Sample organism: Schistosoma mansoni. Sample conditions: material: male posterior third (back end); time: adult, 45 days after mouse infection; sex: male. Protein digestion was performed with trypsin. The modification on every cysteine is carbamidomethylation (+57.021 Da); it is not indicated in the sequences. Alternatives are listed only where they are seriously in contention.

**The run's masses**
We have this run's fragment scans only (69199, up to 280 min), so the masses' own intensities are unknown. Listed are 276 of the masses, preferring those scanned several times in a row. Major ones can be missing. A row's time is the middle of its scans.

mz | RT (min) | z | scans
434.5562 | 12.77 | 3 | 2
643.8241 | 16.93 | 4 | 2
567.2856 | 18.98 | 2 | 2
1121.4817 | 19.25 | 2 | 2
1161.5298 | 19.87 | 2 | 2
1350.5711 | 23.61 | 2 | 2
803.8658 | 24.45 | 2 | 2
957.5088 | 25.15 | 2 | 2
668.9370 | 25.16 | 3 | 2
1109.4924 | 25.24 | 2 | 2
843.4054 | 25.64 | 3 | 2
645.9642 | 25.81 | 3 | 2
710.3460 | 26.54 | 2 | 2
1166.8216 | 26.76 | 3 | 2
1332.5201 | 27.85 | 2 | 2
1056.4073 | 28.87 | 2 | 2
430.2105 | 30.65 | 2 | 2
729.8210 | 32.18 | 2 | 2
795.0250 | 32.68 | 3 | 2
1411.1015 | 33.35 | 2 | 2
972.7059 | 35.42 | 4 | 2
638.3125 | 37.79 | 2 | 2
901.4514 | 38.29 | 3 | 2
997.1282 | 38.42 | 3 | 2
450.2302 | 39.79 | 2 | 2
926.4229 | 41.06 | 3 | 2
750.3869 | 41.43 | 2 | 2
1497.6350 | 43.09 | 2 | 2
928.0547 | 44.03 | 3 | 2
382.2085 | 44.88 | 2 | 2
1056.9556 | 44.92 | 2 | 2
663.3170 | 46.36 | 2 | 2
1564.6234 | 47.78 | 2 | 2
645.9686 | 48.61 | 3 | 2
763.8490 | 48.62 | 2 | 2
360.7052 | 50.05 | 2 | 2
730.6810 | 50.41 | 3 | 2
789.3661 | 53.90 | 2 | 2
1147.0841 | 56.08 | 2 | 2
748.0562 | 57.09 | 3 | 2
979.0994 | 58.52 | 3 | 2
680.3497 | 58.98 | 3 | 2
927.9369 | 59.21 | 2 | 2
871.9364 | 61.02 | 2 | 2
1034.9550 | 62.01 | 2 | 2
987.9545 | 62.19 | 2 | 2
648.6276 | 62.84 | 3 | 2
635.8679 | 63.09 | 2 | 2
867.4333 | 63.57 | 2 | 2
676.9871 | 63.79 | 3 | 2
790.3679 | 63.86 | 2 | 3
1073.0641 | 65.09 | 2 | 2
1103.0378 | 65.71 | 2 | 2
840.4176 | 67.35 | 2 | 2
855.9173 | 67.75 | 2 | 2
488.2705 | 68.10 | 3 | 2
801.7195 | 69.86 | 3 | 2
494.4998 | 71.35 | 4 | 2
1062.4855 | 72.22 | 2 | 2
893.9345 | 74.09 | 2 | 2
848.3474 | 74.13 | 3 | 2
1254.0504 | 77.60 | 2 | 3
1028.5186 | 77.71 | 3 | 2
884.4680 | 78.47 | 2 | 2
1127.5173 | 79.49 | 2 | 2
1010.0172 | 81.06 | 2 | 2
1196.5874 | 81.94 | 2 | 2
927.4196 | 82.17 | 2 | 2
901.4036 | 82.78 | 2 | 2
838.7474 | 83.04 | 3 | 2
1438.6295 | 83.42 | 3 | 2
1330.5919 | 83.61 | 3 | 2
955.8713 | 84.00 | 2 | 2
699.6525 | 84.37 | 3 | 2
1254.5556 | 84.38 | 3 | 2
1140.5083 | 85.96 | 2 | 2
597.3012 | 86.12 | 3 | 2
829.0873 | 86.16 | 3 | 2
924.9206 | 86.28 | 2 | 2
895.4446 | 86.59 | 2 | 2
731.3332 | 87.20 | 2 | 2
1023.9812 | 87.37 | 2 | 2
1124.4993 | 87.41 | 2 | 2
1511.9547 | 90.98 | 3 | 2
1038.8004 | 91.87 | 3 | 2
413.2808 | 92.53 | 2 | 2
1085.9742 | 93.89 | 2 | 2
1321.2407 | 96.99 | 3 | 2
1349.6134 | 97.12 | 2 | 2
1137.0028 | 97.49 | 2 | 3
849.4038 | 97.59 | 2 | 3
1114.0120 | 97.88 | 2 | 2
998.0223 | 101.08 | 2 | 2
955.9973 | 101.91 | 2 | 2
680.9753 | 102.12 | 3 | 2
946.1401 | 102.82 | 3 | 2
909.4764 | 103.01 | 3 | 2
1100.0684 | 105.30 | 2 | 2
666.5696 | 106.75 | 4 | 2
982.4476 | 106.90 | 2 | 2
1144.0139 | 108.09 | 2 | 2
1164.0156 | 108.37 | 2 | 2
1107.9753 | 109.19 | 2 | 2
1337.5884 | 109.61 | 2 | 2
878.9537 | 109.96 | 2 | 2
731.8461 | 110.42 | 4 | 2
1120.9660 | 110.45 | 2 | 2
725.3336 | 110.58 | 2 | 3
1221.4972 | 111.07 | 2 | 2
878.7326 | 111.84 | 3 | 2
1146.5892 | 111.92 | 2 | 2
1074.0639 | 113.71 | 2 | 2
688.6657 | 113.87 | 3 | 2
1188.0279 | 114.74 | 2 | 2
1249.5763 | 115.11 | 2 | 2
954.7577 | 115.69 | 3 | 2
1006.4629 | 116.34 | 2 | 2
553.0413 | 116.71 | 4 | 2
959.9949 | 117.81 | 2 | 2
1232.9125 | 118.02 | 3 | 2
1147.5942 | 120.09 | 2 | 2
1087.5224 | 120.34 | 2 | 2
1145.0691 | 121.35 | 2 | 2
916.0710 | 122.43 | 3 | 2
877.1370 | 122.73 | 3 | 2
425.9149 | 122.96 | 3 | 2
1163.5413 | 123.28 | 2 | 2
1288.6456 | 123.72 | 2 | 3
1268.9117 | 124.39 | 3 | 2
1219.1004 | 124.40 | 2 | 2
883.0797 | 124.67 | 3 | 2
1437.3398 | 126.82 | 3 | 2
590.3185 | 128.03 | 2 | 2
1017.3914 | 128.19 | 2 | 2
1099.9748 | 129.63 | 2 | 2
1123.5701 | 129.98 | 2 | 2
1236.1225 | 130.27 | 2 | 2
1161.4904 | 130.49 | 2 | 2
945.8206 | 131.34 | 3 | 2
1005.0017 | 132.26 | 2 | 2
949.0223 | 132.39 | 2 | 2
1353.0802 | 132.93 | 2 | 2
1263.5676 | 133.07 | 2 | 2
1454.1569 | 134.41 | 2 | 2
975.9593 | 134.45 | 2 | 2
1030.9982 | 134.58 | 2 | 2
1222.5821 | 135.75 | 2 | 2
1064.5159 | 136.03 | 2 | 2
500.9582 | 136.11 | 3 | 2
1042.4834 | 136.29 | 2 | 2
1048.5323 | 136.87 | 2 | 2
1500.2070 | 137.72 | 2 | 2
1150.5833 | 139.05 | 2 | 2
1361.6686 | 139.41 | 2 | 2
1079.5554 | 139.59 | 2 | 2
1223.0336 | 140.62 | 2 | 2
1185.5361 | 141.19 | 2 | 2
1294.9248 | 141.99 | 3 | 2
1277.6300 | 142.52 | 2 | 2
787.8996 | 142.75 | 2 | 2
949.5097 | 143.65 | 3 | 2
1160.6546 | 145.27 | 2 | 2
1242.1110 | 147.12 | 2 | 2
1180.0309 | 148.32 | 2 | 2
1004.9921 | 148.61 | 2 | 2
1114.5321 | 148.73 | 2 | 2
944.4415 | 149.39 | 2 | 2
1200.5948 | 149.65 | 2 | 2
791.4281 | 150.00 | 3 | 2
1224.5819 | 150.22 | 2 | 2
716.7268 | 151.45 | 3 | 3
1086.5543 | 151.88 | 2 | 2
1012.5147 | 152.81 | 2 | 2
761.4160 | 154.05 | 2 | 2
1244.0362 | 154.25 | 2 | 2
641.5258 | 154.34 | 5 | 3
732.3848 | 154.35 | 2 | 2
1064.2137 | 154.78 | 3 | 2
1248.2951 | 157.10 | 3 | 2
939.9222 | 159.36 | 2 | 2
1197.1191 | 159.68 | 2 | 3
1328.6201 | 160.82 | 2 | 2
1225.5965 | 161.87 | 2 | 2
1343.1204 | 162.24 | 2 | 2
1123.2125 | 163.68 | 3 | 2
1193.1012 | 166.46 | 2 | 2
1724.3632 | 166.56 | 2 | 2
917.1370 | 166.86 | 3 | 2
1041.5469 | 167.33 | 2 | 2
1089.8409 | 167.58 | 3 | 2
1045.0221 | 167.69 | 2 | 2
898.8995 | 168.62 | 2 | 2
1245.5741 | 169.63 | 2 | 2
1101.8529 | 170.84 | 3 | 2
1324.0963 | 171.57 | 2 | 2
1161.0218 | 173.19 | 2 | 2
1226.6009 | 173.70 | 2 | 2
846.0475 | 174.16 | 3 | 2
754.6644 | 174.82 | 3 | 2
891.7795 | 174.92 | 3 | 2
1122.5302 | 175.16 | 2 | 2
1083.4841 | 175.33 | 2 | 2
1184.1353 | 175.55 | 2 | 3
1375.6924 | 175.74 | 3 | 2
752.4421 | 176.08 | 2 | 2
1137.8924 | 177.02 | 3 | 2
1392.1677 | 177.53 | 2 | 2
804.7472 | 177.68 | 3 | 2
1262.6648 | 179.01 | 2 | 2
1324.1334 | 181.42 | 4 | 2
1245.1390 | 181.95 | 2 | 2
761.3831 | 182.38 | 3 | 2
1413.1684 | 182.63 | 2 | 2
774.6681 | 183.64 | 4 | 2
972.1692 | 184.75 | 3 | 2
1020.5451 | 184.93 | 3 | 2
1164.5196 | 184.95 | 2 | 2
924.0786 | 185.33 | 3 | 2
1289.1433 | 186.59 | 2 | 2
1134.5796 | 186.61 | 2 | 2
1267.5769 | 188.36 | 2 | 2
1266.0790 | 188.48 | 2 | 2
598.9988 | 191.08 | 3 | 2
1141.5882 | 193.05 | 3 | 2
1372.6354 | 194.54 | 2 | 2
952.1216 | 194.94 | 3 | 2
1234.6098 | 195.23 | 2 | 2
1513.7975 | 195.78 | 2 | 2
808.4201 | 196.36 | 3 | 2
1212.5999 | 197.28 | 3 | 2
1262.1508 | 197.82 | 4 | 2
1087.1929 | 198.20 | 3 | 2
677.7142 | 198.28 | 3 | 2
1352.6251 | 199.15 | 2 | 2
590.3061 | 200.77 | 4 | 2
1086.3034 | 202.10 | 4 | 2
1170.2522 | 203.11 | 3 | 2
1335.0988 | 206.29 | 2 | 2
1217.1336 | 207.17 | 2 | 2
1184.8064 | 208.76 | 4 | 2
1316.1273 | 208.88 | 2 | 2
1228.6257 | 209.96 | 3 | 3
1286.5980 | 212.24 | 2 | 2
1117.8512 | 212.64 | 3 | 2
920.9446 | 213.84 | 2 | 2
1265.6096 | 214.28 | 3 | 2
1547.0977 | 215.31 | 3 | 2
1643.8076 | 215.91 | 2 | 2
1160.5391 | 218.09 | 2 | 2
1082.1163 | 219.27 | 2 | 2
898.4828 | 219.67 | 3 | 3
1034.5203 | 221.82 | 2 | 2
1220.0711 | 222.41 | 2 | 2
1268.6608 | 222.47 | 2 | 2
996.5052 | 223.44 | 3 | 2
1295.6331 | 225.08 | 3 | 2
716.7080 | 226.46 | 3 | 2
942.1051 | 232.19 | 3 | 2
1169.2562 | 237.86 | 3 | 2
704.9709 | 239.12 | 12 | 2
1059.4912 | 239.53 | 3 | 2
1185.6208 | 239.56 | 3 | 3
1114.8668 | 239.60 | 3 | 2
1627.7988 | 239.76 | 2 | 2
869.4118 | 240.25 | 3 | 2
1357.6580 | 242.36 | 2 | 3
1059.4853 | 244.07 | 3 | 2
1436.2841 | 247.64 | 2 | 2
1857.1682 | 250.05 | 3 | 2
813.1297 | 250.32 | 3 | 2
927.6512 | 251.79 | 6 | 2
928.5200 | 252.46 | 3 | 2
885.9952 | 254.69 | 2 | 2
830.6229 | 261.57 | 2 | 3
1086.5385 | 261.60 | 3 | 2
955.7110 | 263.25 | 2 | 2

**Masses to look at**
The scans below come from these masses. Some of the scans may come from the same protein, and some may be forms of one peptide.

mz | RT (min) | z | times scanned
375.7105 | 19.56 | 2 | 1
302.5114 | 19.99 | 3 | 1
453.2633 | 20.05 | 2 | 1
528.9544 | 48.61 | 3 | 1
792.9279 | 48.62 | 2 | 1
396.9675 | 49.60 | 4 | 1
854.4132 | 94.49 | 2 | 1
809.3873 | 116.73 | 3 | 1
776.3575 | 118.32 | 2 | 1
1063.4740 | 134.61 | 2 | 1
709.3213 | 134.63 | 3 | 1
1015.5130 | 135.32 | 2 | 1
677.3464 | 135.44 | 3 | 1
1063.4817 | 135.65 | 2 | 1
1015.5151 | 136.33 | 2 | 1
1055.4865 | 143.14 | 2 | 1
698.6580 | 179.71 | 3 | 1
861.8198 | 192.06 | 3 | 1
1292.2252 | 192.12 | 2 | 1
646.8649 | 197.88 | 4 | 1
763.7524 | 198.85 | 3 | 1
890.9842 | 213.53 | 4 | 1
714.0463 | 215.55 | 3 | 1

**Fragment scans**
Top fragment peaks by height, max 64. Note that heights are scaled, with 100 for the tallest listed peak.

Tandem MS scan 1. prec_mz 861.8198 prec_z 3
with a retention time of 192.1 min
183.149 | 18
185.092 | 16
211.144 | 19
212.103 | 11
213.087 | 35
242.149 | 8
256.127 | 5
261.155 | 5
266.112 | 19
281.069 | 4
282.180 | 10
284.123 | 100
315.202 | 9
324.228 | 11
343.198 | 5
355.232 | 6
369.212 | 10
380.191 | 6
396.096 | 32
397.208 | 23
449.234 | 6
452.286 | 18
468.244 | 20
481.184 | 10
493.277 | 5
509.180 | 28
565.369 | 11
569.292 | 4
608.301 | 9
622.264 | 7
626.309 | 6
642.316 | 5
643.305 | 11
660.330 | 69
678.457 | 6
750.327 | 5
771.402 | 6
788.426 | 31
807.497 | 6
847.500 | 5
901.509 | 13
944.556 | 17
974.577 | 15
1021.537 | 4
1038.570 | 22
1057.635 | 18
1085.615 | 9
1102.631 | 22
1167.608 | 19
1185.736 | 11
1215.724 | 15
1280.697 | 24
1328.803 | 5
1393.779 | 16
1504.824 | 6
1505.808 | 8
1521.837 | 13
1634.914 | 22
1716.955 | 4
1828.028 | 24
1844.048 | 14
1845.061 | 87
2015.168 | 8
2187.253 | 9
Best hit: DPALATGIPILQLLEHIKPNSTNK (very strong)
What each peak is:
int IP-28: 183.149
a2: 185.092
int IP: 211.144
int PN: 212.103
b2: 213.087
int LQ: 242.149
a3: 256.127
y2: 261.155
b3-18: 266.112
int PAL: 282.180
b3: 284.123
int IPI: 324.228
int LATG: 343.198
int ILQ: 355.232
a4: 369.212
int LEH: 380.191
b4: 397.208
y4: 449.234
int PILQ: 452.286
b5: 468.244
int LLEH: 493.277
int PILQL: 565.369
b6: 569.292
b7-18: 608.301
b7: 626.309
y6-18: 642.316
y6-17: 643.305
y6: 660.330
int PILQLL: 678.457
y7-17: 771.402
y7: 788.426
y8: 901.509
y9-17: 1021.537
y9: 1038.570
y20-17^2+: 1085.615
b21-18^2+: 1102.631
y10: 1167.608
y11: 1280.697
y12: 1393.779
y13-17: 1504.824
y13: 1521.837
y14: 1634.914
y16-17: 1828.028
y16: 1845.061
y18: 2015.168
y20: 2187.253

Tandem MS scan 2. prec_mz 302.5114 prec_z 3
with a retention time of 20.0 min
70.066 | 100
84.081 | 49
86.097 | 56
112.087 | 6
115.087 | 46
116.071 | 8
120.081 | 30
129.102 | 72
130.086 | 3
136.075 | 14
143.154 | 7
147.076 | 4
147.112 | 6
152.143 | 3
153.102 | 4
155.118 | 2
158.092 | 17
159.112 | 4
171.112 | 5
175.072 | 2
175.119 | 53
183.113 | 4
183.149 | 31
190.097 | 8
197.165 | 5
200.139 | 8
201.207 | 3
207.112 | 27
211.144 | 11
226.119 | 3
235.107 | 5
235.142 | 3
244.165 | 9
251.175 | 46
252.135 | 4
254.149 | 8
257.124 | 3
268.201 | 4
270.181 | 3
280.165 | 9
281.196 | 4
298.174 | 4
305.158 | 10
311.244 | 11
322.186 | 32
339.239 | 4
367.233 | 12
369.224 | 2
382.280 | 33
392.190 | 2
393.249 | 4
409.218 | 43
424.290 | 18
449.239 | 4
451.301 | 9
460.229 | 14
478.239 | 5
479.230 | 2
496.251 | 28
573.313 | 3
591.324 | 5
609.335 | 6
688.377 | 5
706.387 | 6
Best hit: AKPLSSFR (very strong)
What each peak is:
immonium P: 70.066
immonium K-17: 84.081
immonium L/I: 86.097
immonium R-17: 112.087
immonium F: 120.081
int SS-28: 147.076
y1-17: 158.092
int SS: 175.072
y1: 175.119
b2-17: 183.113
int PL-28: 183.149
b2: 200.139
int SF-28: 207.112
int PL: 211.144
int SF: 235.107
b3-17: 280.165
int PLS: 298.174
y2-17: 305.158
y2: 322.186
int KPL: 339.239
y3-17: 392.190
b4-17: 393.249
y3: 409.218
y4-18: 478.239
y4: 496.251
y5-18: 591.324
y5: 609.335
y6-18: 688.377
y6: 706.387

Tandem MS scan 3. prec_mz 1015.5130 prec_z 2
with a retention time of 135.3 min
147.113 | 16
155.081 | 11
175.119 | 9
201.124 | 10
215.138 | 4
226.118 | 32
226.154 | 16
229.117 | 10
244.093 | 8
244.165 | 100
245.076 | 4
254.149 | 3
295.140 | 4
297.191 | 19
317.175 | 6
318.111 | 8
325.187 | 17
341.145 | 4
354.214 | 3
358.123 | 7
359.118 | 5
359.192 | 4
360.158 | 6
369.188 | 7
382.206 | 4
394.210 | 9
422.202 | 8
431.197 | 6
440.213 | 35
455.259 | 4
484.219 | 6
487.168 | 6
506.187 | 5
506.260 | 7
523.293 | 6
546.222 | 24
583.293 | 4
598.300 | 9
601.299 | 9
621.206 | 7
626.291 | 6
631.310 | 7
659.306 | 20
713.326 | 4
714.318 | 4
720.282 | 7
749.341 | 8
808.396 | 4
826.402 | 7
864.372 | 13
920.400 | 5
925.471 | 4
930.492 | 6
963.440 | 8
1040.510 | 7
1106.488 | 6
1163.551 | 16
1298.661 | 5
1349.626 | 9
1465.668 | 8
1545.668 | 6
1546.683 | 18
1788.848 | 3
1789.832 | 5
Best hit: IKPGAVDWSLVDQDFDPK (very strong)
What each peak is:
y1: 147.113
int PGA: 226.118
y2-18: 226.154
y2: 244.165
int PGAV: 325.187
int KPGA: 354.214
int DQD: 359.118
y3: 359.192
int PGAVD: 440.213
int DQDF: 506.187
y4: 506.260
int PGAVDW: 626.291
y6: 749.341
y7: 864.372
y8: 963.440
y10: 1163.551
y11: 1349.626
y16: 1788.848

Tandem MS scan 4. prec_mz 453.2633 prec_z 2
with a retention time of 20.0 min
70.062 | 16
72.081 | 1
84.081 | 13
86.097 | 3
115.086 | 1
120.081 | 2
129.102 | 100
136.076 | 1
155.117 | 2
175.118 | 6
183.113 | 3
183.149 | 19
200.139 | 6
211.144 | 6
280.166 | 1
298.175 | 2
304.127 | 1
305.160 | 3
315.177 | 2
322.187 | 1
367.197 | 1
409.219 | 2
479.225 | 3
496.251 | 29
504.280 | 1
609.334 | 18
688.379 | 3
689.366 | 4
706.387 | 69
Same neutral mass as scan 2, in a different charge state and at about the same time. Recurring here: scan 2's b2, y1, y2, y3, y4, y5 and y6.
Best hit: AKPLSSFR (very strong)
What each peak is:
immonium K-17: 84.081
immonium L/I: 86.097
immonium F: 120.081
y1: 175.118
b2-17: 183.113
int PL-28: 183.149
b2: 200.139
int PL: 211.144
b3-17: 280.166
int PLS: 298.175
y2-17: 305.160
y2: 322.187
y3: 409.219
y4-17: 479.225
y4: 496.251
y5: 609.334
y6-18: 688.379
y6-17: 689.366
y6: 706.387

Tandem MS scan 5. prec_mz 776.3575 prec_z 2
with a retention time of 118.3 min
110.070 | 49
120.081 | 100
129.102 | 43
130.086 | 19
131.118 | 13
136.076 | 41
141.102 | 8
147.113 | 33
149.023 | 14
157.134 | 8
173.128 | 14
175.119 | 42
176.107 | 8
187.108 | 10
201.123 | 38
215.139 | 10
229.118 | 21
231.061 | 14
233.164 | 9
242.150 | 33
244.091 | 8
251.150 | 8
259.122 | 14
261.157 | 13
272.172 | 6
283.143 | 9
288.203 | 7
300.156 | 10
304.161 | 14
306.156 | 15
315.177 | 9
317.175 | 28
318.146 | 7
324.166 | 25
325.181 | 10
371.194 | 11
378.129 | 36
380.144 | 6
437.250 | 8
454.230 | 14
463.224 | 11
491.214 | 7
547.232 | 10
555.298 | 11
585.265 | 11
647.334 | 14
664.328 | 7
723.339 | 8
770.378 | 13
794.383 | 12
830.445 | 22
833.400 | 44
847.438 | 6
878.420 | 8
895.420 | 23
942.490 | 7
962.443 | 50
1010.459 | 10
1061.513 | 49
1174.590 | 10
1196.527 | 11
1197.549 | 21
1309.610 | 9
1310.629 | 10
Best hit: DDFLVEGETLEER (strong)
What each peak is:
immonium F: 120.081
y1: 175.119
b2: 231.061
y2: 304.161
b3: 378.129
b4: 491.214
y5: 647.334
y7: 833.400
y8: 962.443
y9: 1061.513
y10: 1174.590

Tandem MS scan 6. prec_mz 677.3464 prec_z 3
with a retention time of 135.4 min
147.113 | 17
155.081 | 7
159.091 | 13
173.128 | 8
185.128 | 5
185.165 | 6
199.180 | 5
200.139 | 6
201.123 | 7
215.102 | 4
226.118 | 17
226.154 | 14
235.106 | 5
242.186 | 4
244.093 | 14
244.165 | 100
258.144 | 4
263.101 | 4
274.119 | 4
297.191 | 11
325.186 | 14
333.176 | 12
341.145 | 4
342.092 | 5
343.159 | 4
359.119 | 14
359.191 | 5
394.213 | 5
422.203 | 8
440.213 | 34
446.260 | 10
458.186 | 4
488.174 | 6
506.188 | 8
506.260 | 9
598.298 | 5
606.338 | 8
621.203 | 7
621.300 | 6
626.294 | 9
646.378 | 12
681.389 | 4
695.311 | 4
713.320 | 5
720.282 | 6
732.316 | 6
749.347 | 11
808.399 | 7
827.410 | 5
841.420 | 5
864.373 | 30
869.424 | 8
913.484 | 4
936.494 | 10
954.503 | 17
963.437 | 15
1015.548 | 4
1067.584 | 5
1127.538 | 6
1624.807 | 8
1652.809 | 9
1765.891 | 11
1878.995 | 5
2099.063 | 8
The same neutral mass as scan 3, at another charge and at about the same time. The peaks in common include scan 3's y1, y2, y3, y4, y6, y7 and y8.
Best hit: IKPGAVDWSLVDQDFDPK (very strong)
What each peak is:
y1: 147.113
int PG: 155.081
immonium W: 159.091
int SL-28: 173.128
int SL: 201.123
int VD: 215.102
int PGA: 226.118
y2-18: 226.154
int DF-28: 235.106
b2: 242.186
int DQ: 244.093
y2: 244.165
int DF: 263.101
int WS: 274.119
int PGAV: 325.186
int VDQ: 343.159
int DQD: 359.119
y3: 359.191
int PGAVD: 440.213
int VDQD: 458.186
int DQDF: 506.188
y4: 506.260
int PGAVDW: 626.294
b7: 681.389
y6-17: 732.316
y6: 749.347
b15-18^2+: 827.410
y7: 864.373
b9-18: 936.494
b9: 954.503
y8: 963.437
b10: 1067.584
Looks chimeric with: IAANHVLLNQHCSGHLIHTLESYQSLLGEK/5 at m/z 677.35, with b2 185.128, y3 333.176, y4 446.260, b6 606.338, y6 646.378, b15 1652.809, b16 1765.891

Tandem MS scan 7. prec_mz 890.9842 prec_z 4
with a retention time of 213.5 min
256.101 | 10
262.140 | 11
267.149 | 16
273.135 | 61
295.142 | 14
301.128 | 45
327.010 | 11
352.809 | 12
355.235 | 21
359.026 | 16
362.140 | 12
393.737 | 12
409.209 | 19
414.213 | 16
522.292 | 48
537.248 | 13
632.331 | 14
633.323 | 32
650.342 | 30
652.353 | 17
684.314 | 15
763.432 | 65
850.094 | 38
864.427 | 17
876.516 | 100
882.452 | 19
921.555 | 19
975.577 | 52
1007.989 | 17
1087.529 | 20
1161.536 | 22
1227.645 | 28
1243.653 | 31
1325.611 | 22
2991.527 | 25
Best hit: NWINSLGVKPYVTHLYTDLSNGLVLLQLFDK (strong)
What each peak is:
y2: 262.140
a2: 273.135
b2: 301.128
int LLQ: 355.235
y3: 409.209
b3: 414.213
y4: 522.292
y5-18: 632.331
y5-17: 633.323
y5: 650.342
y6: 763.432
y7: 876.516
y8: 975.577

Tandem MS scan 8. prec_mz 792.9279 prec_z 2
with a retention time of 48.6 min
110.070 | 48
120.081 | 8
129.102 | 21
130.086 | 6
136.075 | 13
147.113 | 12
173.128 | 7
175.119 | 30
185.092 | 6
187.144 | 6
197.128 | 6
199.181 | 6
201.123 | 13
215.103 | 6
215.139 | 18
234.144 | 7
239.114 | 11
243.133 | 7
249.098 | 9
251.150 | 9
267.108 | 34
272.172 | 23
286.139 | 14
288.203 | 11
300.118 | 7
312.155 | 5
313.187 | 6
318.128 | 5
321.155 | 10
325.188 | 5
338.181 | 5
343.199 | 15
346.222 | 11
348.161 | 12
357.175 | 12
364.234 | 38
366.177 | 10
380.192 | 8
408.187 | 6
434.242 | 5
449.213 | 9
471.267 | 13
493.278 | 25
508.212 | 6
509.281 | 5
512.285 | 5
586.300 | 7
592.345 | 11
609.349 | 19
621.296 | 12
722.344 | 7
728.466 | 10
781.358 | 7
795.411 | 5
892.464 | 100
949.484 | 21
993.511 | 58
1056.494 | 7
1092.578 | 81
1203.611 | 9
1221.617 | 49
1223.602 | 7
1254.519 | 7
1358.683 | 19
Best hit: LLHEVTPGESHIPR (very strong)
What each peak is:
immonium H: 110.070
int VT-28: 173.128
y1: 175.119
a2: 199.181
int VT: 201.123
int HE-28: 239.114
int HE-18: 249.098
int LH: 251.150
int HE: 267.108
y2: 272.172
int SHI: 338.181
b3-18: 346.222
b3: 364.234
int HEV: 366.177
int LHE: 380.192
b4: 493.278
int PGESH: 508.212
b5: 592.345
y5: 609.349
int PGESHI: 621.296
y7: 795.411
y8: 892.464
y9: 993.511
y10: 1092.578
y11-18: 1203.611
y11: 1221.617
y12: 1358.683

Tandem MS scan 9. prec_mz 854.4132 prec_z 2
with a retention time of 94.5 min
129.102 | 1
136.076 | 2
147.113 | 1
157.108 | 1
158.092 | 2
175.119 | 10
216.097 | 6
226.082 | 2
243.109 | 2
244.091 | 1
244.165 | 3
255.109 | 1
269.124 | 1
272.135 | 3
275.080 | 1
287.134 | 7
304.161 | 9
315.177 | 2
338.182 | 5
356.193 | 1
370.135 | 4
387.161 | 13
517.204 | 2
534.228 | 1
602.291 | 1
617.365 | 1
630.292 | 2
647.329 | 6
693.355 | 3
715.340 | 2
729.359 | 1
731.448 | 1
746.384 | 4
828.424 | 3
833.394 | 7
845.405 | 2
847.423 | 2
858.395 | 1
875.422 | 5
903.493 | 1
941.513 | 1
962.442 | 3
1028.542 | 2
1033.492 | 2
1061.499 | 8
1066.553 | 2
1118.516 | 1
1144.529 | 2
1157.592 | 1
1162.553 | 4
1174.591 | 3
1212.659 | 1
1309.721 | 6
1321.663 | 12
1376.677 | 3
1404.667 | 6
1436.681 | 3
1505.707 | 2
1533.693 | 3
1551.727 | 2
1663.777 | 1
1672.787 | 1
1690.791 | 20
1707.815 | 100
Relative to scan 5, the neutral mass is about 156.11 Da heavier. Shared peaks include scan 5's y1, y2, y5, y7, y8 and y10. Shifted by that mass: that scan's b3 to 534.228 (b4 here).
Best hit: RDDFLVEGETLEER (very strong)
What each peak is:
y1-18: 157.108
y1-17: 158.092
y1: 175.119
b2-17: 255.109
b2: 272.135
y2-17: 287.134
y2: 304.161
b3-17: 370.135
b3: 387.161
b4-17: 517.204
b4: 534.228
b5-17: 630.292
y5: 647.329
b6-17: 729.359
b6: 746.384
y7: 833.394
precursor-18^2+: 845.405
a7: 847.423
b7-17: 858.395
b7: 875.422
y8: 962.442
a9: 1033.492
b9: 1061.499
b10-18: 1144.529
b10: 1162.553
y10: 1174.591
y11: 1321.663
b12: 1404.667
y12: 1436.681
a13: 1505.707
b13: 1533.693
y13: 1551.727
precursor: 1707.815

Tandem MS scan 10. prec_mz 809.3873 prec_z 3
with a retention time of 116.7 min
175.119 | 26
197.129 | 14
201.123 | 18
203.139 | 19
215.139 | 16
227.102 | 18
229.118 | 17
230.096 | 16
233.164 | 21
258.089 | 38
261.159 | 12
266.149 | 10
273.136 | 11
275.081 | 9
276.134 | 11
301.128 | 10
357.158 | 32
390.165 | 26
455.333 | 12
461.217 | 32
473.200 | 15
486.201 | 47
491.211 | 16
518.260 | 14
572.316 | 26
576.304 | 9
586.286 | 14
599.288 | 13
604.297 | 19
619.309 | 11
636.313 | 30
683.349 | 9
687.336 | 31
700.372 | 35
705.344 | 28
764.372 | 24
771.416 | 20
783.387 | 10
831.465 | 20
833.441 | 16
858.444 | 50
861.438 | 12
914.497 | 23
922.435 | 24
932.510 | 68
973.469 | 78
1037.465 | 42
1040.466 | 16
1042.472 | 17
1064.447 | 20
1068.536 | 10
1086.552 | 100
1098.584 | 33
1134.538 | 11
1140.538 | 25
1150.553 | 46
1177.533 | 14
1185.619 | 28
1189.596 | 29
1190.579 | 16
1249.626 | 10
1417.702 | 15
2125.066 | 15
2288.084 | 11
Best hit: LFQETGNCNLVIDSAQSM(ox)NIR (very strong)
What each peak is:
y1: 175.119
a2: 233.164
b2: 261.159
b4: 518.260
y5-64: 572.316
b5: 619.309
y5: 636.313
y6-64: 700.372
y6: 764.372
y8-64: 858.444
y8: 922.435
y9-64: 973.469
y9: 1037.465
b9: 1064.447
y10-64: 1086.552
y10: 1150.553
b10: 1177.533
y11-64: 1185.619
y11: 1249.626

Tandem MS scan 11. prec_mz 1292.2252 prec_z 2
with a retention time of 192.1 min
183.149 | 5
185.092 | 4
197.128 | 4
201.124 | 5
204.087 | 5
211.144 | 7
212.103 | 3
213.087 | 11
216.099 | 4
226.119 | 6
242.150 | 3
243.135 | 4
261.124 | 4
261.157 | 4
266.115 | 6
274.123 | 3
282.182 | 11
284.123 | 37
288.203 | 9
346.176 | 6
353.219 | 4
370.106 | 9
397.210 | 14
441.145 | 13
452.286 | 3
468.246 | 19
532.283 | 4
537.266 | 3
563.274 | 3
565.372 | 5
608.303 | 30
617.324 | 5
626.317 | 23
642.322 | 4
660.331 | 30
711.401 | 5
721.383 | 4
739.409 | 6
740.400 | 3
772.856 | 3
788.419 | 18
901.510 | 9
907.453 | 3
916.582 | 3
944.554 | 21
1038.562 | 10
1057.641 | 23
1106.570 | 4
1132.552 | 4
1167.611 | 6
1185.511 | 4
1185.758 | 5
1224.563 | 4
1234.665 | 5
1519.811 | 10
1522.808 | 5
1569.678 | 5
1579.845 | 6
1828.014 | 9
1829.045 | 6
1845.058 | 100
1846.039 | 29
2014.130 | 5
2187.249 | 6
The same neutral mass as scan 1, at another charge and at about the same time. The peaks in common include scan 1's y2, y6, y7, y8, y9, y10, y16 and y20.
Best hit: DPALATGIPILQLLEHIKPNSTNK (very strong)
What each peak is:
int IP-28: 183.149
a2: 185.092
int IP: 211.144
int PN: 212.103
b2: 213.087
int TN: 216.099
int LQ: 242.150
int LE: 243.135
y2: 261.157
b3-18: 266.115
int PAL: 282.182
b3: 284.123
int PALA: 353.219
b4: 397.210
int PILQ: 452.286
b5: 468.246
y5: 563.274
int PILQL: 565.372
b7-18: 608.303
b7: 626.317
y6-18: 642.322
y6: 660.331
a8: 711.401
b8-18: 721.383
b8: 739.409
y7: 788.419
y8: 901.510
y9: 1038.562
y10: 1167.611
y16-17: 1828.014
y16: 1845.058
y20: 2187.249

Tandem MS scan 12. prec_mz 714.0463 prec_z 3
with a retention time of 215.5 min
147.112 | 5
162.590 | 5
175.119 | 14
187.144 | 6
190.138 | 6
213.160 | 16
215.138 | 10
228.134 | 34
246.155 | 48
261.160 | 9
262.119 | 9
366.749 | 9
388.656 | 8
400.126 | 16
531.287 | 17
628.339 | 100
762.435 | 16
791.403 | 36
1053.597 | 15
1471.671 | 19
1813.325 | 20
Best hit: LNLAFLATLFNMYPGLDAR (strong)
What each peak is:
y1: 175.119
int TL-28: 187.144
int TL: 215.138
b2: 228.134
y2: 246.155
int FL: 261.160
int FN: 262.119
y5: 531.287
y6: 628.339
y7: 791.403

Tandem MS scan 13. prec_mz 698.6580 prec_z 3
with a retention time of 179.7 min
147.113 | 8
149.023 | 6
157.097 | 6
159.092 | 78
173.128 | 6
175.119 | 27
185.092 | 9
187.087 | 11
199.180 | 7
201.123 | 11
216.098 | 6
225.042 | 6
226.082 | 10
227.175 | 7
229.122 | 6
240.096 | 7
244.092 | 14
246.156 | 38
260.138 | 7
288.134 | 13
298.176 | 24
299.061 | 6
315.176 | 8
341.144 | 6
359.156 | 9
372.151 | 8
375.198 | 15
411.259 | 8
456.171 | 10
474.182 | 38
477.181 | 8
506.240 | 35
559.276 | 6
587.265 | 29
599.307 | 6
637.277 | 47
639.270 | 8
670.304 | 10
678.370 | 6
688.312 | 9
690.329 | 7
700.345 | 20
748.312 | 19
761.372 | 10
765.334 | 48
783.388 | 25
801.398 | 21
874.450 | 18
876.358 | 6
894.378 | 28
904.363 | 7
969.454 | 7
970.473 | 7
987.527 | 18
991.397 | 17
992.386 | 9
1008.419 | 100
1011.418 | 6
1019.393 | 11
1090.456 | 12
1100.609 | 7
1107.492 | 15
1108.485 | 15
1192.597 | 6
Best hit: DDKDILTWVNEQMMEAR (very strong)
What each peak is:
immonium W: 159.092
y1: 175.119
int IL-28: 199.180
int NE-28: 216.098
int NE-18: 226.082
int IL: 227.175
int NE: 244.092
y2: 246.156
int TW-28: 260.138
int TW: 288.134
b3-18: 341.144
b3: 359.156
int NEQ: 372.151
y3: 375.198
b4-18: 456.171
b4: 474.182
y4: 506.240
b5: 587.265
y5: 637.277
b6: 700.345
y6-17: 748.312
y6: 765.334
b7-18: 783.388
b7: 801.398
y7: 894.378
y8-17: 991.397
y8: 1008.419
y9-17: 1090.456
y9: 1107.492

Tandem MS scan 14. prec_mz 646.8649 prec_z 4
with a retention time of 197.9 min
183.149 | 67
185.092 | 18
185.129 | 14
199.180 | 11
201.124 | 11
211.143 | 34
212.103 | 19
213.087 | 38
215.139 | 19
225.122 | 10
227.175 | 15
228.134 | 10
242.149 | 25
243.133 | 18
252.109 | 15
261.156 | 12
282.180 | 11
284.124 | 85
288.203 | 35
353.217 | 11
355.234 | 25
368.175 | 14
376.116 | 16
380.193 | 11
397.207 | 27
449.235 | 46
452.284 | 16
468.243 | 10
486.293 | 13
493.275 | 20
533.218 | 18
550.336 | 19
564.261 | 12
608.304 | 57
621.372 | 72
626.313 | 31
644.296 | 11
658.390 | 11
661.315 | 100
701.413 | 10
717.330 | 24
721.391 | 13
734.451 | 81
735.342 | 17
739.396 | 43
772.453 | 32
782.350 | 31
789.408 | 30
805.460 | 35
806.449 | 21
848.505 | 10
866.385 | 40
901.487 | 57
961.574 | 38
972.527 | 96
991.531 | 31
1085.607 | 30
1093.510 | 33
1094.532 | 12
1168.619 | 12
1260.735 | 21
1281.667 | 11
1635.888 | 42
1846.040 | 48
Compared with scan 1, the neutral mass is about 0.99 Da heavier. Shared peaks include that scan's b2, b3, b4, b5, b7, y2 and y4. Moved by the same mass: that scan's y6 to 661.315, y7 to 789.408, y11 to 1281.667, y14 to 1635.888, y16 to 1846.040.
Best hit: DPALATGIPILQLLEHIKPN(deam)STNK (very strong)
What each peak is:
a2: 185.092
b2: 213.087
y4^2+: 225.122
y2: 261.156
int PAL: 282.180
b3: 284.124
int PALA: 353.217
int ILQ: 355.234
int LEH: 380.193
b4: 397.207
y4: 449.235
int PILQ: 452.284
b5: 468.243
int LLEH: 493.275
y5: 564.261
b7-18: 608.304
b7: 626.313
y6: 661.315
b8-18: 721.391
b8: 739.396
y7: 789.408
y20-18^2+: 1085.607
y11: 1281.667
y14: 1635.888
y16: 1846.040

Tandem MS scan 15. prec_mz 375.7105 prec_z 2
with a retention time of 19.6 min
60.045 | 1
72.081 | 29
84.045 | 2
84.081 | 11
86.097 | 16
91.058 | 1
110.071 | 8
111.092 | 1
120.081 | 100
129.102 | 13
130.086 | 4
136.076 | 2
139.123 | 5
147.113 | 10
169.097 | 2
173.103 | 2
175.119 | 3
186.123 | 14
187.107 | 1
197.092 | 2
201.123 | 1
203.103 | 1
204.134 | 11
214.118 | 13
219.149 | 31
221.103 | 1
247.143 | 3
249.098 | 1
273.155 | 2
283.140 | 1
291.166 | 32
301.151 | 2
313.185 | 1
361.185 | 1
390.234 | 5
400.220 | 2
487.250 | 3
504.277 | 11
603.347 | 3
Best hit: FVNVSGK (very strong)
What each peak is:
immonium S: 60.045
immonium V: 72.081
immonium K-17: 84.081
immonium F: 120.081
y1-18: 129.102
y1-17: 130.086
y1: 147.113
y2-18: 186.123
y2-17: 187.107
y2: 204.134
int VN: 214.118
a2: 219.149
b2: 247.143
y3-18: 273.155
int NVS-18: 283.140
y3: 291.166
int NVS: 301.151
int VNV: 313.185
b3: 361.185
y4: 390.234
int VNVS: 400.220
y5-17: 487.250
y5: 504.277
y6: 603.347

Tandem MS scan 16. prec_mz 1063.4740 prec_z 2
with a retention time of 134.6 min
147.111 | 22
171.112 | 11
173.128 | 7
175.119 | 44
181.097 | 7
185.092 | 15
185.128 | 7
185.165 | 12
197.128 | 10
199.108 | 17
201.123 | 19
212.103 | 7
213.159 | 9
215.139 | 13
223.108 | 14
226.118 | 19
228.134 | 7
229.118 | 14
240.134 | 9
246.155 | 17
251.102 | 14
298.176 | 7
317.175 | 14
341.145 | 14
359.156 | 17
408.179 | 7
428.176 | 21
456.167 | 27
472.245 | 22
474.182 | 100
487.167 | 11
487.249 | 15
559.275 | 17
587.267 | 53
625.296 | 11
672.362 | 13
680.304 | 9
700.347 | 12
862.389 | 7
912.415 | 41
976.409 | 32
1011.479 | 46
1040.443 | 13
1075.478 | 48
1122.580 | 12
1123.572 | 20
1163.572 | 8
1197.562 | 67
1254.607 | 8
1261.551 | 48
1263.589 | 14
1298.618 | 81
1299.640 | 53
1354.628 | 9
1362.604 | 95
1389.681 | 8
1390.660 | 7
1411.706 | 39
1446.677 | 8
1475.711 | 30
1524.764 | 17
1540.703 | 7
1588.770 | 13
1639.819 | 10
Relative to scan 13, this peptide measures about 31.98 Da heavier. Recurring here: that scan's b3, b4, b5, b6, y1 and y2.
Best hit: DDKDILTWVNEQM(ox)M(ox)EAR (strong)
What each peak is:
y1: 175.119
y2: 246.155
b3-18: 341.145
b3: 359.156
b4-18: 456.167
b4: 474.182
a5: 559.275
b5: 587.267
b6: 700.347
b16^2+: 976.409
y9-64: 1075.478
y11-64: 1362.604
y13-64: 1588.770

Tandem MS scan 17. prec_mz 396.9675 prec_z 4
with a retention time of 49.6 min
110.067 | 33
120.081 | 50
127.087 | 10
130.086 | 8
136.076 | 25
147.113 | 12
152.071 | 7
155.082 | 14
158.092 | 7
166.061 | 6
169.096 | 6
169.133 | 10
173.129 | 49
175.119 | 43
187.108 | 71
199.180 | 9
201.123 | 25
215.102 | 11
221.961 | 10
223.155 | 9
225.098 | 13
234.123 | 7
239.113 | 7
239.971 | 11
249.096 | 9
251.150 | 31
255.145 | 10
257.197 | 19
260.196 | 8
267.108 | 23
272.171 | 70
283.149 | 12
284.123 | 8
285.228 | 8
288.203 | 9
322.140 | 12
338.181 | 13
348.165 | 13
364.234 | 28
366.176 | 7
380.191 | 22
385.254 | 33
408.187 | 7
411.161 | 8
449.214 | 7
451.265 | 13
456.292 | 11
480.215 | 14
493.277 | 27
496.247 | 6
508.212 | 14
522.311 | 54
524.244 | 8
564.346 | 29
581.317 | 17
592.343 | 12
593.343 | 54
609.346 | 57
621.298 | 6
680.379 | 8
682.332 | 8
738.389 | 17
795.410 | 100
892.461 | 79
Same neutral mass as scan 8, at another charge. Recurring here: scan 8's b3, b4, b5, y1, y2, y5, y7 and y8.
Best hit: LLHEVTPGESHIPR (very strong)
What each peak is:
int PG-28: 127.087
int PG: 155.082
y1-17: 158.092
int VT-28: 173.129
y1: 175.119
a2: 199.180
int VT: 201.123
int LH-28: 223.155
int SH: 225.098
int HE-28: 239.113
int HE-18: 249.096
int LH: 251.150
y2-17: 255.145
int HE: 267.108
y2: 272.171
int PGE: 284.123
int SHI: 338.181
int HEV-18: 348.165
b3: 364.234
int HEV: 366.176
int LHE: 380.191
y3: 385.254
int GESH: 411.161
b4: 493.277
int PGESH: 508.212
y4: 522.311
a5: 564.346
b5: 592.343
y5: 609.346
int PGESHI: 621.298
y6: 738.389
y7: 795.410
y8: 892.461

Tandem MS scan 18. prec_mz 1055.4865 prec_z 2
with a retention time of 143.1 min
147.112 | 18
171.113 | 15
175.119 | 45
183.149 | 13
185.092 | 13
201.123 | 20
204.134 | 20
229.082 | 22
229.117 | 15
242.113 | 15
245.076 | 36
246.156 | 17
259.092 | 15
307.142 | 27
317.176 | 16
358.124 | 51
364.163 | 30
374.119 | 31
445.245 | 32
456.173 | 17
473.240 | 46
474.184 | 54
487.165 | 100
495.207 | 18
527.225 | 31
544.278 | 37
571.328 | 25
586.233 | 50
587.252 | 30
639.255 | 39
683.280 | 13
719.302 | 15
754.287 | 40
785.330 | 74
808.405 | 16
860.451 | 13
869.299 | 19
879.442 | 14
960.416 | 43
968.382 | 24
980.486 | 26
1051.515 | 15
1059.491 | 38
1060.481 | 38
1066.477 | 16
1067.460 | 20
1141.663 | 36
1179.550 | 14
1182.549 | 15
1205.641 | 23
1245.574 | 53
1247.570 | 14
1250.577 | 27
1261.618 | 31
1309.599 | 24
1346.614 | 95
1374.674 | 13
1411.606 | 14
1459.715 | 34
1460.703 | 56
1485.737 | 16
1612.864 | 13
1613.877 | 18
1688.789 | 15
Best hit: DDKDILTWVNEQM(ox)MEAR (very weak); or DDKDILTWVNEQMM(ox)EAR (very weak)
What each peak is under the best match:
y1: 175.119
y2: 246.156
b4-18: 456.173
b4: 474.184
y8-64: 960.416
y9-64: 1059.491
y10-64: 1245.574
y11-64: 1346.614

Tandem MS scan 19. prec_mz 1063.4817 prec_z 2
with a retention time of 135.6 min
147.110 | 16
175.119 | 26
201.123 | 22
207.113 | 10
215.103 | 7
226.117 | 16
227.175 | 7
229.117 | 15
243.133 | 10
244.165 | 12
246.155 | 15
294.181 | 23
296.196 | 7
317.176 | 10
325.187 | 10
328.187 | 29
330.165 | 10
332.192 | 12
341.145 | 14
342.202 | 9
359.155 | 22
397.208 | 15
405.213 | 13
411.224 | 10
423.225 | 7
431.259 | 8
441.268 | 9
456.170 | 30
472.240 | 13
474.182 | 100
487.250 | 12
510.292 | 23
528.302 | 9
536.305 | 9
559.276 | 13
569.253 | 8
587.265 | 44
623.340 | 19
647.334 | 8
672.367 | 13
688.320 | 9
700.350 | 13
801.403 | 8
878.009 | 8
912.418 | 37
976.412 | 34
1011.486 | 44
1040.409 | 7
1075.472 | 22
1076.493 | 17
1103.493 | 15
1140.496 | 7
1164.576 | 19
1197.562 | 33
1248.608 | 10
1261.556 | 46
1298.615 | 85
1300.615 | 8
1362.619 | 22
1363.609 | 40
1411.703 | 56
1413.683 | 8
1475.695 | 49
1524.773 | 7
Same precursor as scan 16. Shared peaks include that scan's b3, b4, b5, b6, b16^2+, y1 and y2.
Best hit: DDKDILTWVNEQM(ox)M(ox)EAR (very strong)
What each peak is:
y1: 175.119
y2: 246.155
b3-18: 341.145
int DIL: 342.202
b3: 359.155
b4-18: 456.170
int DKDI: 472.240
b4: 474.182
b5-18: 569.253
b5: 587.265
b6: 700.350
b7: 801.403
b16^2+: 976.412
y8: 1040.409
y10-64: 1261.556
y12-64: 1475.695

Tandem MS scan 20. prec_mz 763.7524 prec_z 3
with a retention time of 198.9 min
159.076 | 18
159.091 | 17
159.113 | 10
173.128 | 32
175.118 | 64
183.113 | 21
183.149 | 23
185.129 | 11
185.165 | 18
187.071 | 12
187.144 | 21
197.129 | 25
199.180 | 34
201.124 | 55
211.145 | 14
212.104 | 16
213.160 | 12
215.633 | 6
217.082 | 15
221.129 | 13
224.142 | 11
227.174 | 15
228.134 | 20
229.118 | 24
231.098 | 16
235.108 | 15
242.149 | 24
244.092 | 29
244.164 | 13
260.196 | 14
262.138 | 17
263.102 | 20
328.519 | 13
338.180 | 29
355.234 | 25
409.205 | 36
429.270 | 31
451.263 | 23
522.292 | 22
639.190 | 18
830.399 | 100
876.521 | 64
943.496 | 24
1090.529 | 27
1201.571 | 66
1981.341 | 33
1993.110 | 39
Relative to scan 7, the neutral mass is about 1271.67 Da lighter. Shared peaks include scan 7's y2, y3, y4 and y7.
Best hit: VTHLYTDLSNGLVLLQLFDK (very strong)
What each peak is:
a2: 173.128
b2-18: 183.113
int LV-28: 185.165
int LL-28: 199.180
b2: 201.124
int LV: 213.160
int TD: 217.082
int LL: 227.174
int DL: 229.118
int FD-28: 235.108
int LQ: 242.149
y2: 262.138
int FD: 263.102
b3: 338.180
int LLQ: 355.234
y3: 409.205
b4: 451.263
y4: 522.292
b7: 830.399
y7: 876.521
b8: 943.496
b11: 1201.571

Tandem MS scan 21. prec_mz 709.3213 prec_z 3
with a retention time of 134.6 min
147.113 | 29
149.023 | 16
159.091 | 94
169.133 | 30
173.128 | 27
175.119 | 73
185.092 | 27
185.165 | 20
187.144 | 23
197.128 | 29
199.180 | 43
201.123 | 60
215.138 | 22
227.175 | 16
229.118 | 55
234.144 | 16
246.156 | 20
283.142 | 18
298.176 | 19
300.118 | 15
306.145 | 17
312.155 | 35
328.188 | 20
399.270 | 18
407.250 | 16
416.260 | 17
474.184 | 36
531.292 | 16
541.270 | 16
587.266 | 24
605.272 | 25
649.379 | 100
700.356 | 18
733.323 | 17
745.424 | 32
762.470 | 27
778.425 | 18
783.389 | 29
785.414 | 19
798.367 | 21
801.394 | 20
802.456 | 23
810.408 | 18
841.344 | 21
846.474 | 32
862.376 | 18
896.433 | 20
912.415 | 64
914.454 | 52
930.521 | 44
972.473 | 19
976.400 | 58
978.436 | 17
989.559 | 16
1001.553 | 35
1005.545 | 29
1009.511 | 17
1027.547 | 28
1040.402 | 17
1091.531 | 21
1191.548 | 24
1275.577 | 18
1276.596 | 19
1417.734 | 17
Same neutral mass as scan 19, at another charge. The peaks in common include that scan's b4, b5, b6, b7, y1, y2 and y8.
Best hit: DDKDILTWVNEQM(ox)M(ox)EAR (strong)
What each peak is:
immonium W: 159.091
y1: 175.119
y2: 246.156
b4: 474.184
b5: 587.266
y5-64: 605.272
b6: 700.356
b7-18: 783.389
b7: 801.394
y7-64: 862.376
y8: 1040.402

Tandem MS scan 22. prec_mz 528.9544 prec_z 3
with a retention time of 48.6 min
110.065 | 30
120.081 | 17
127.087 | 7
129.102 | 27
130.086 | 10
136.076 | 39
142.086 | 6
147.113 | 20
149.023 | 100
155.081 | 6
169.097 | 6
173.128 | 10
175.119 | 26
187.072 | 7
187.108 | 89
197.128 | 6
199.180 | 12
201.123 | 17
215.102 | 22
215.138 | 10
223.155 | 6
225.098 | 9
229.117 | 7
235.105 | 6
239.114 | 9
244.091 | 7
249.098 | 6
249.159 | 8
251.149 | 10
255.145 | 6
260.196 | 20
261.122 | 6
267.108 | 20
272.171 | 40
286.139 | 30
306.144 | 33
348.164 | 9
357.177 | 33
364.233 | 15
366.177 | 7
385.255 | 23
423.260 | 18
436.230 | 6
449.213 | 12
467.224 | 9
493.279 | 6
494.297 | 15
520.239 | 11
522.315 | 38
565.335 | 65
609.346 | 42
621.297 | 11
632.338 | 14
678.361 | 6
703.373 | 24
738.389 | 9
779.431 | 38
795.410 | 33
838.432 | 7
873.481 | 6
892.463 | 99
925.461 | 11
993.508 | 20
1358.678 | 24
Same neutral mass as scan 8, in a different charge state and at about the same time. Recurring here: that scan's b4, y1, y2, y5, y7, y8, y9 and y12.
Best hit: LLHEVTPGESHIPR (very strong)
What each peak is:
y1: 175.119
a2: 199.180
y2-17: 255.145
y2: 272.171
int HEV-18: 348.164
b3: 364.233
int HEV: 366.177
y3: 385.255
int HEVT: 467.224
b4: 493.279
y4: 522.315
y5: 609.346
int PGESHI: 621.297
y6: 738.389
y7: 795.410
y8: 892.463
y9: 993.508
y12: 1358.678

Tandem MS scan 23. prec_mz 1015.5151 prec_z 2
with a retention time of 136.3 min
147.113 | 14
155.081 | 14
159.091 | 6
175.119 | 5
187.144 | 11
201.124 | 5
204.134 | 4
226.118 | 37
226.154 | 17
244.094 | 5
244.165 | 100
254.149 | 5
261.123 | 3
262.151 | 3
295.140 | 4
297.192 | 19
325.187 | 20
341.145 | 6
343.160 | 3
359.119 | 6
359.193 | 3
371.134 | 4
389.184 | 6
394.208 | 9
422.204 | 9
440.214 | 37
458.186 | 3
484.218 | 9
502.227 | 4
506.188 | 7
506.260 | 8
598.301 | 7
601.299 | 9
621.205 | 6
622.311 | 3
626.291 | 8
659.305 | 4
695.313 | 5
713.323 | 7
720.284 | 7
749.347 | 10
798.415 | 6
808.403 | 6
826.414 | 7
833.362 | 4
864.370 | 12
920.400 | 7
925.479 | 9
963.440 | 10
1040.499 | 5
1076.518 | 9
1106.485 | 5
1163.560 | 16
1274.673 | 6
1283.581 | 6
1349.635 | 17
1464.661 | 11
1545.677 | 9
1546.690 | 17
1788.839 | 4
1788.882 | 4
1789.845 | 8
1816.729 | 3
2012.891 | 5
The same neutral mass as scan 6, in a different charge state. Recurring here: scan 6's y1, y2, y3, y4, y6, y7 and y8.
Best hit: IKPGAVDWSLVDQDFDPK (very strong)
What each peak is:
y1: 147.113
immonium W: 159.091
int PGA: 226.118
y2-18: 226.154
y2: 244.165
int PGAV: 325.187
int VDQ: 343.160
int DQD: 359.119
y3: 359.193
int PGAVD: 440.214
int VDQD: 458.186
int DWSL: 502.227
int DQDF: 506.188
y4: 506.260
int PGAVDW: 626.291
y6: 749.347
y7: 864.370
y8: 963.440
y9: 1076.518
y10: 1163.560
y11: 1349.635
y12: 1464.661
y13-17: 1546.690
y16: 1788.839
y16 iso1: 1789.845

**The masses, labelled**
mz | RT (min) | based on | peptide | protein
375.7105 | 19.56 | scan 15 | FVNVSGK | Fimbrin, putative (A0A3Q0KEJ8)
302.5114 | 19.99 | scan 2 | AKPLSSFR | Fimbrin, putative (A0A3Q0KEJ8)
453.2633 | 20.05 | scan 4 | AKPLSSFR | Fimbrin, putative (A0A3Q0KEJ8)
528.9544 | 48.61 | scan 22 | LLHEVTPGESHIPR | Fimbrin, putative (A0A3Q0KEJ8)
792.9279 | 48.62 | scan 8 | LLHEVTPGESHIPR | Fimbrin, putative (A0A3Q0KEJ8)
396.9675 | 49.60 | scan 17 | LLHEVTPGESHIPR | Fimbrin, putative (A0A3Q0KEJ8)
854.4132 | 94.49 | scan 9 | RDDFLVEGETLEER | Fimbrin, putative (A0A3Q0KEJ8)
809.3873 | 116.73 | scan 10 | LFQETGNCNLVIDSAQSM(ox)NIR | Fimbrin, putative (A0A3Q0KEJ8)
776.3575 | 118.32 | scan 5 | DDFLVEGETLEER | Fimbrin, putative (A0A3Q0KEJ8)
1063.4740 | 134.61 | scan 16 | DDKDILTWVNEQM(ox)M(ox)EAR | Fimbrin, putative (A0A3Q0KEJ8)
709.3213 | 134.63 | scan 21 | DDKDILTWVNEQM(ox)M(ox)EAR | Fimbrin, putative (A0A3Q0KEJ8)
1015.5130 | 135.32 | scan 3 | IKPGAVDWSLVDQDFDPK | Fimbrin, putative (A0A3Q0KEJ8)
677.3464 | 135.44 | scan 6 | IKPGAVDWSLVDQDFDPK | Fimbrin, putative (A0A3Q0KEJ8)
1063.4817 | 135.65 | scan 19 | DDKDILTWVNEQM(ox)M(ox)EAR | Fimbrin, putative (A0A3Q0KEJ8)
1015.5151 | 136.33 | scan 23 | IKPGAVDWSLVDQDFDPK | Fimbrin, putative (A0A3Q0KEJ8)
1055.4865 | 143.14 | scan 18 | DDKDILTWVNEQM(ox)MEAR (only a guess) | Fimbrin, putative (A0A3Q0KEJ8), if the peptide is right
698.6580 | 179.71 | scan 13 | DDKDILTWVNEQMMEAR | Fimbrin, putative (A0A3Q0KEJ8)
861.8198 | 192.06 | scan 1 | DPALATGIPILQLLEHIKPNSTNK | Fimbrin, putative (A0A3Q0KEJ8)
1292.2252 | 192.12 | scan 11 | DPALATGIPILQLLEHIKPNSTNK | Fimbrin, putative (A0A3Q0KEJ8)
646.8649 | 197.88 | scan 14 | DPALATGIPILQLLEHIKPN(deam)STNK | Fimbrin, putative (A0A3Q0KEJ8)
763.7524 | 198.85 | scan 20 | VTHLYTDLSNGLVLLQLFDK | Fimbrin, putative (A0A3Q0KEJ8)
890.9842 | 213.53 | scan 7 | NWINSLGVKPYVTHLYTDLSNGLVLLQLFDK | Fimbrin, putative (A0A3Q0KEJ8)
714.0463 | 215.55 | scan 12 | LNLAFLATLFNMYPGLDAR | Fimbrin, putative (A0A3Q0KEJ8)

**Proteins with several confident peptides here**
- Scans 1, 2, 3, 4, 5, 6, 7, 8, 9, 10, 11, 12, 13, 14, 15, 16, 17, 19, 20, 21, 22 and 23: 12 peptides of Fimbrin, putative (A0A3Q0KEJ8). These scans cover residues 362-394, 398-446, 449-476 and 501-563 of its 651 residues. Scan 18 may belong here too.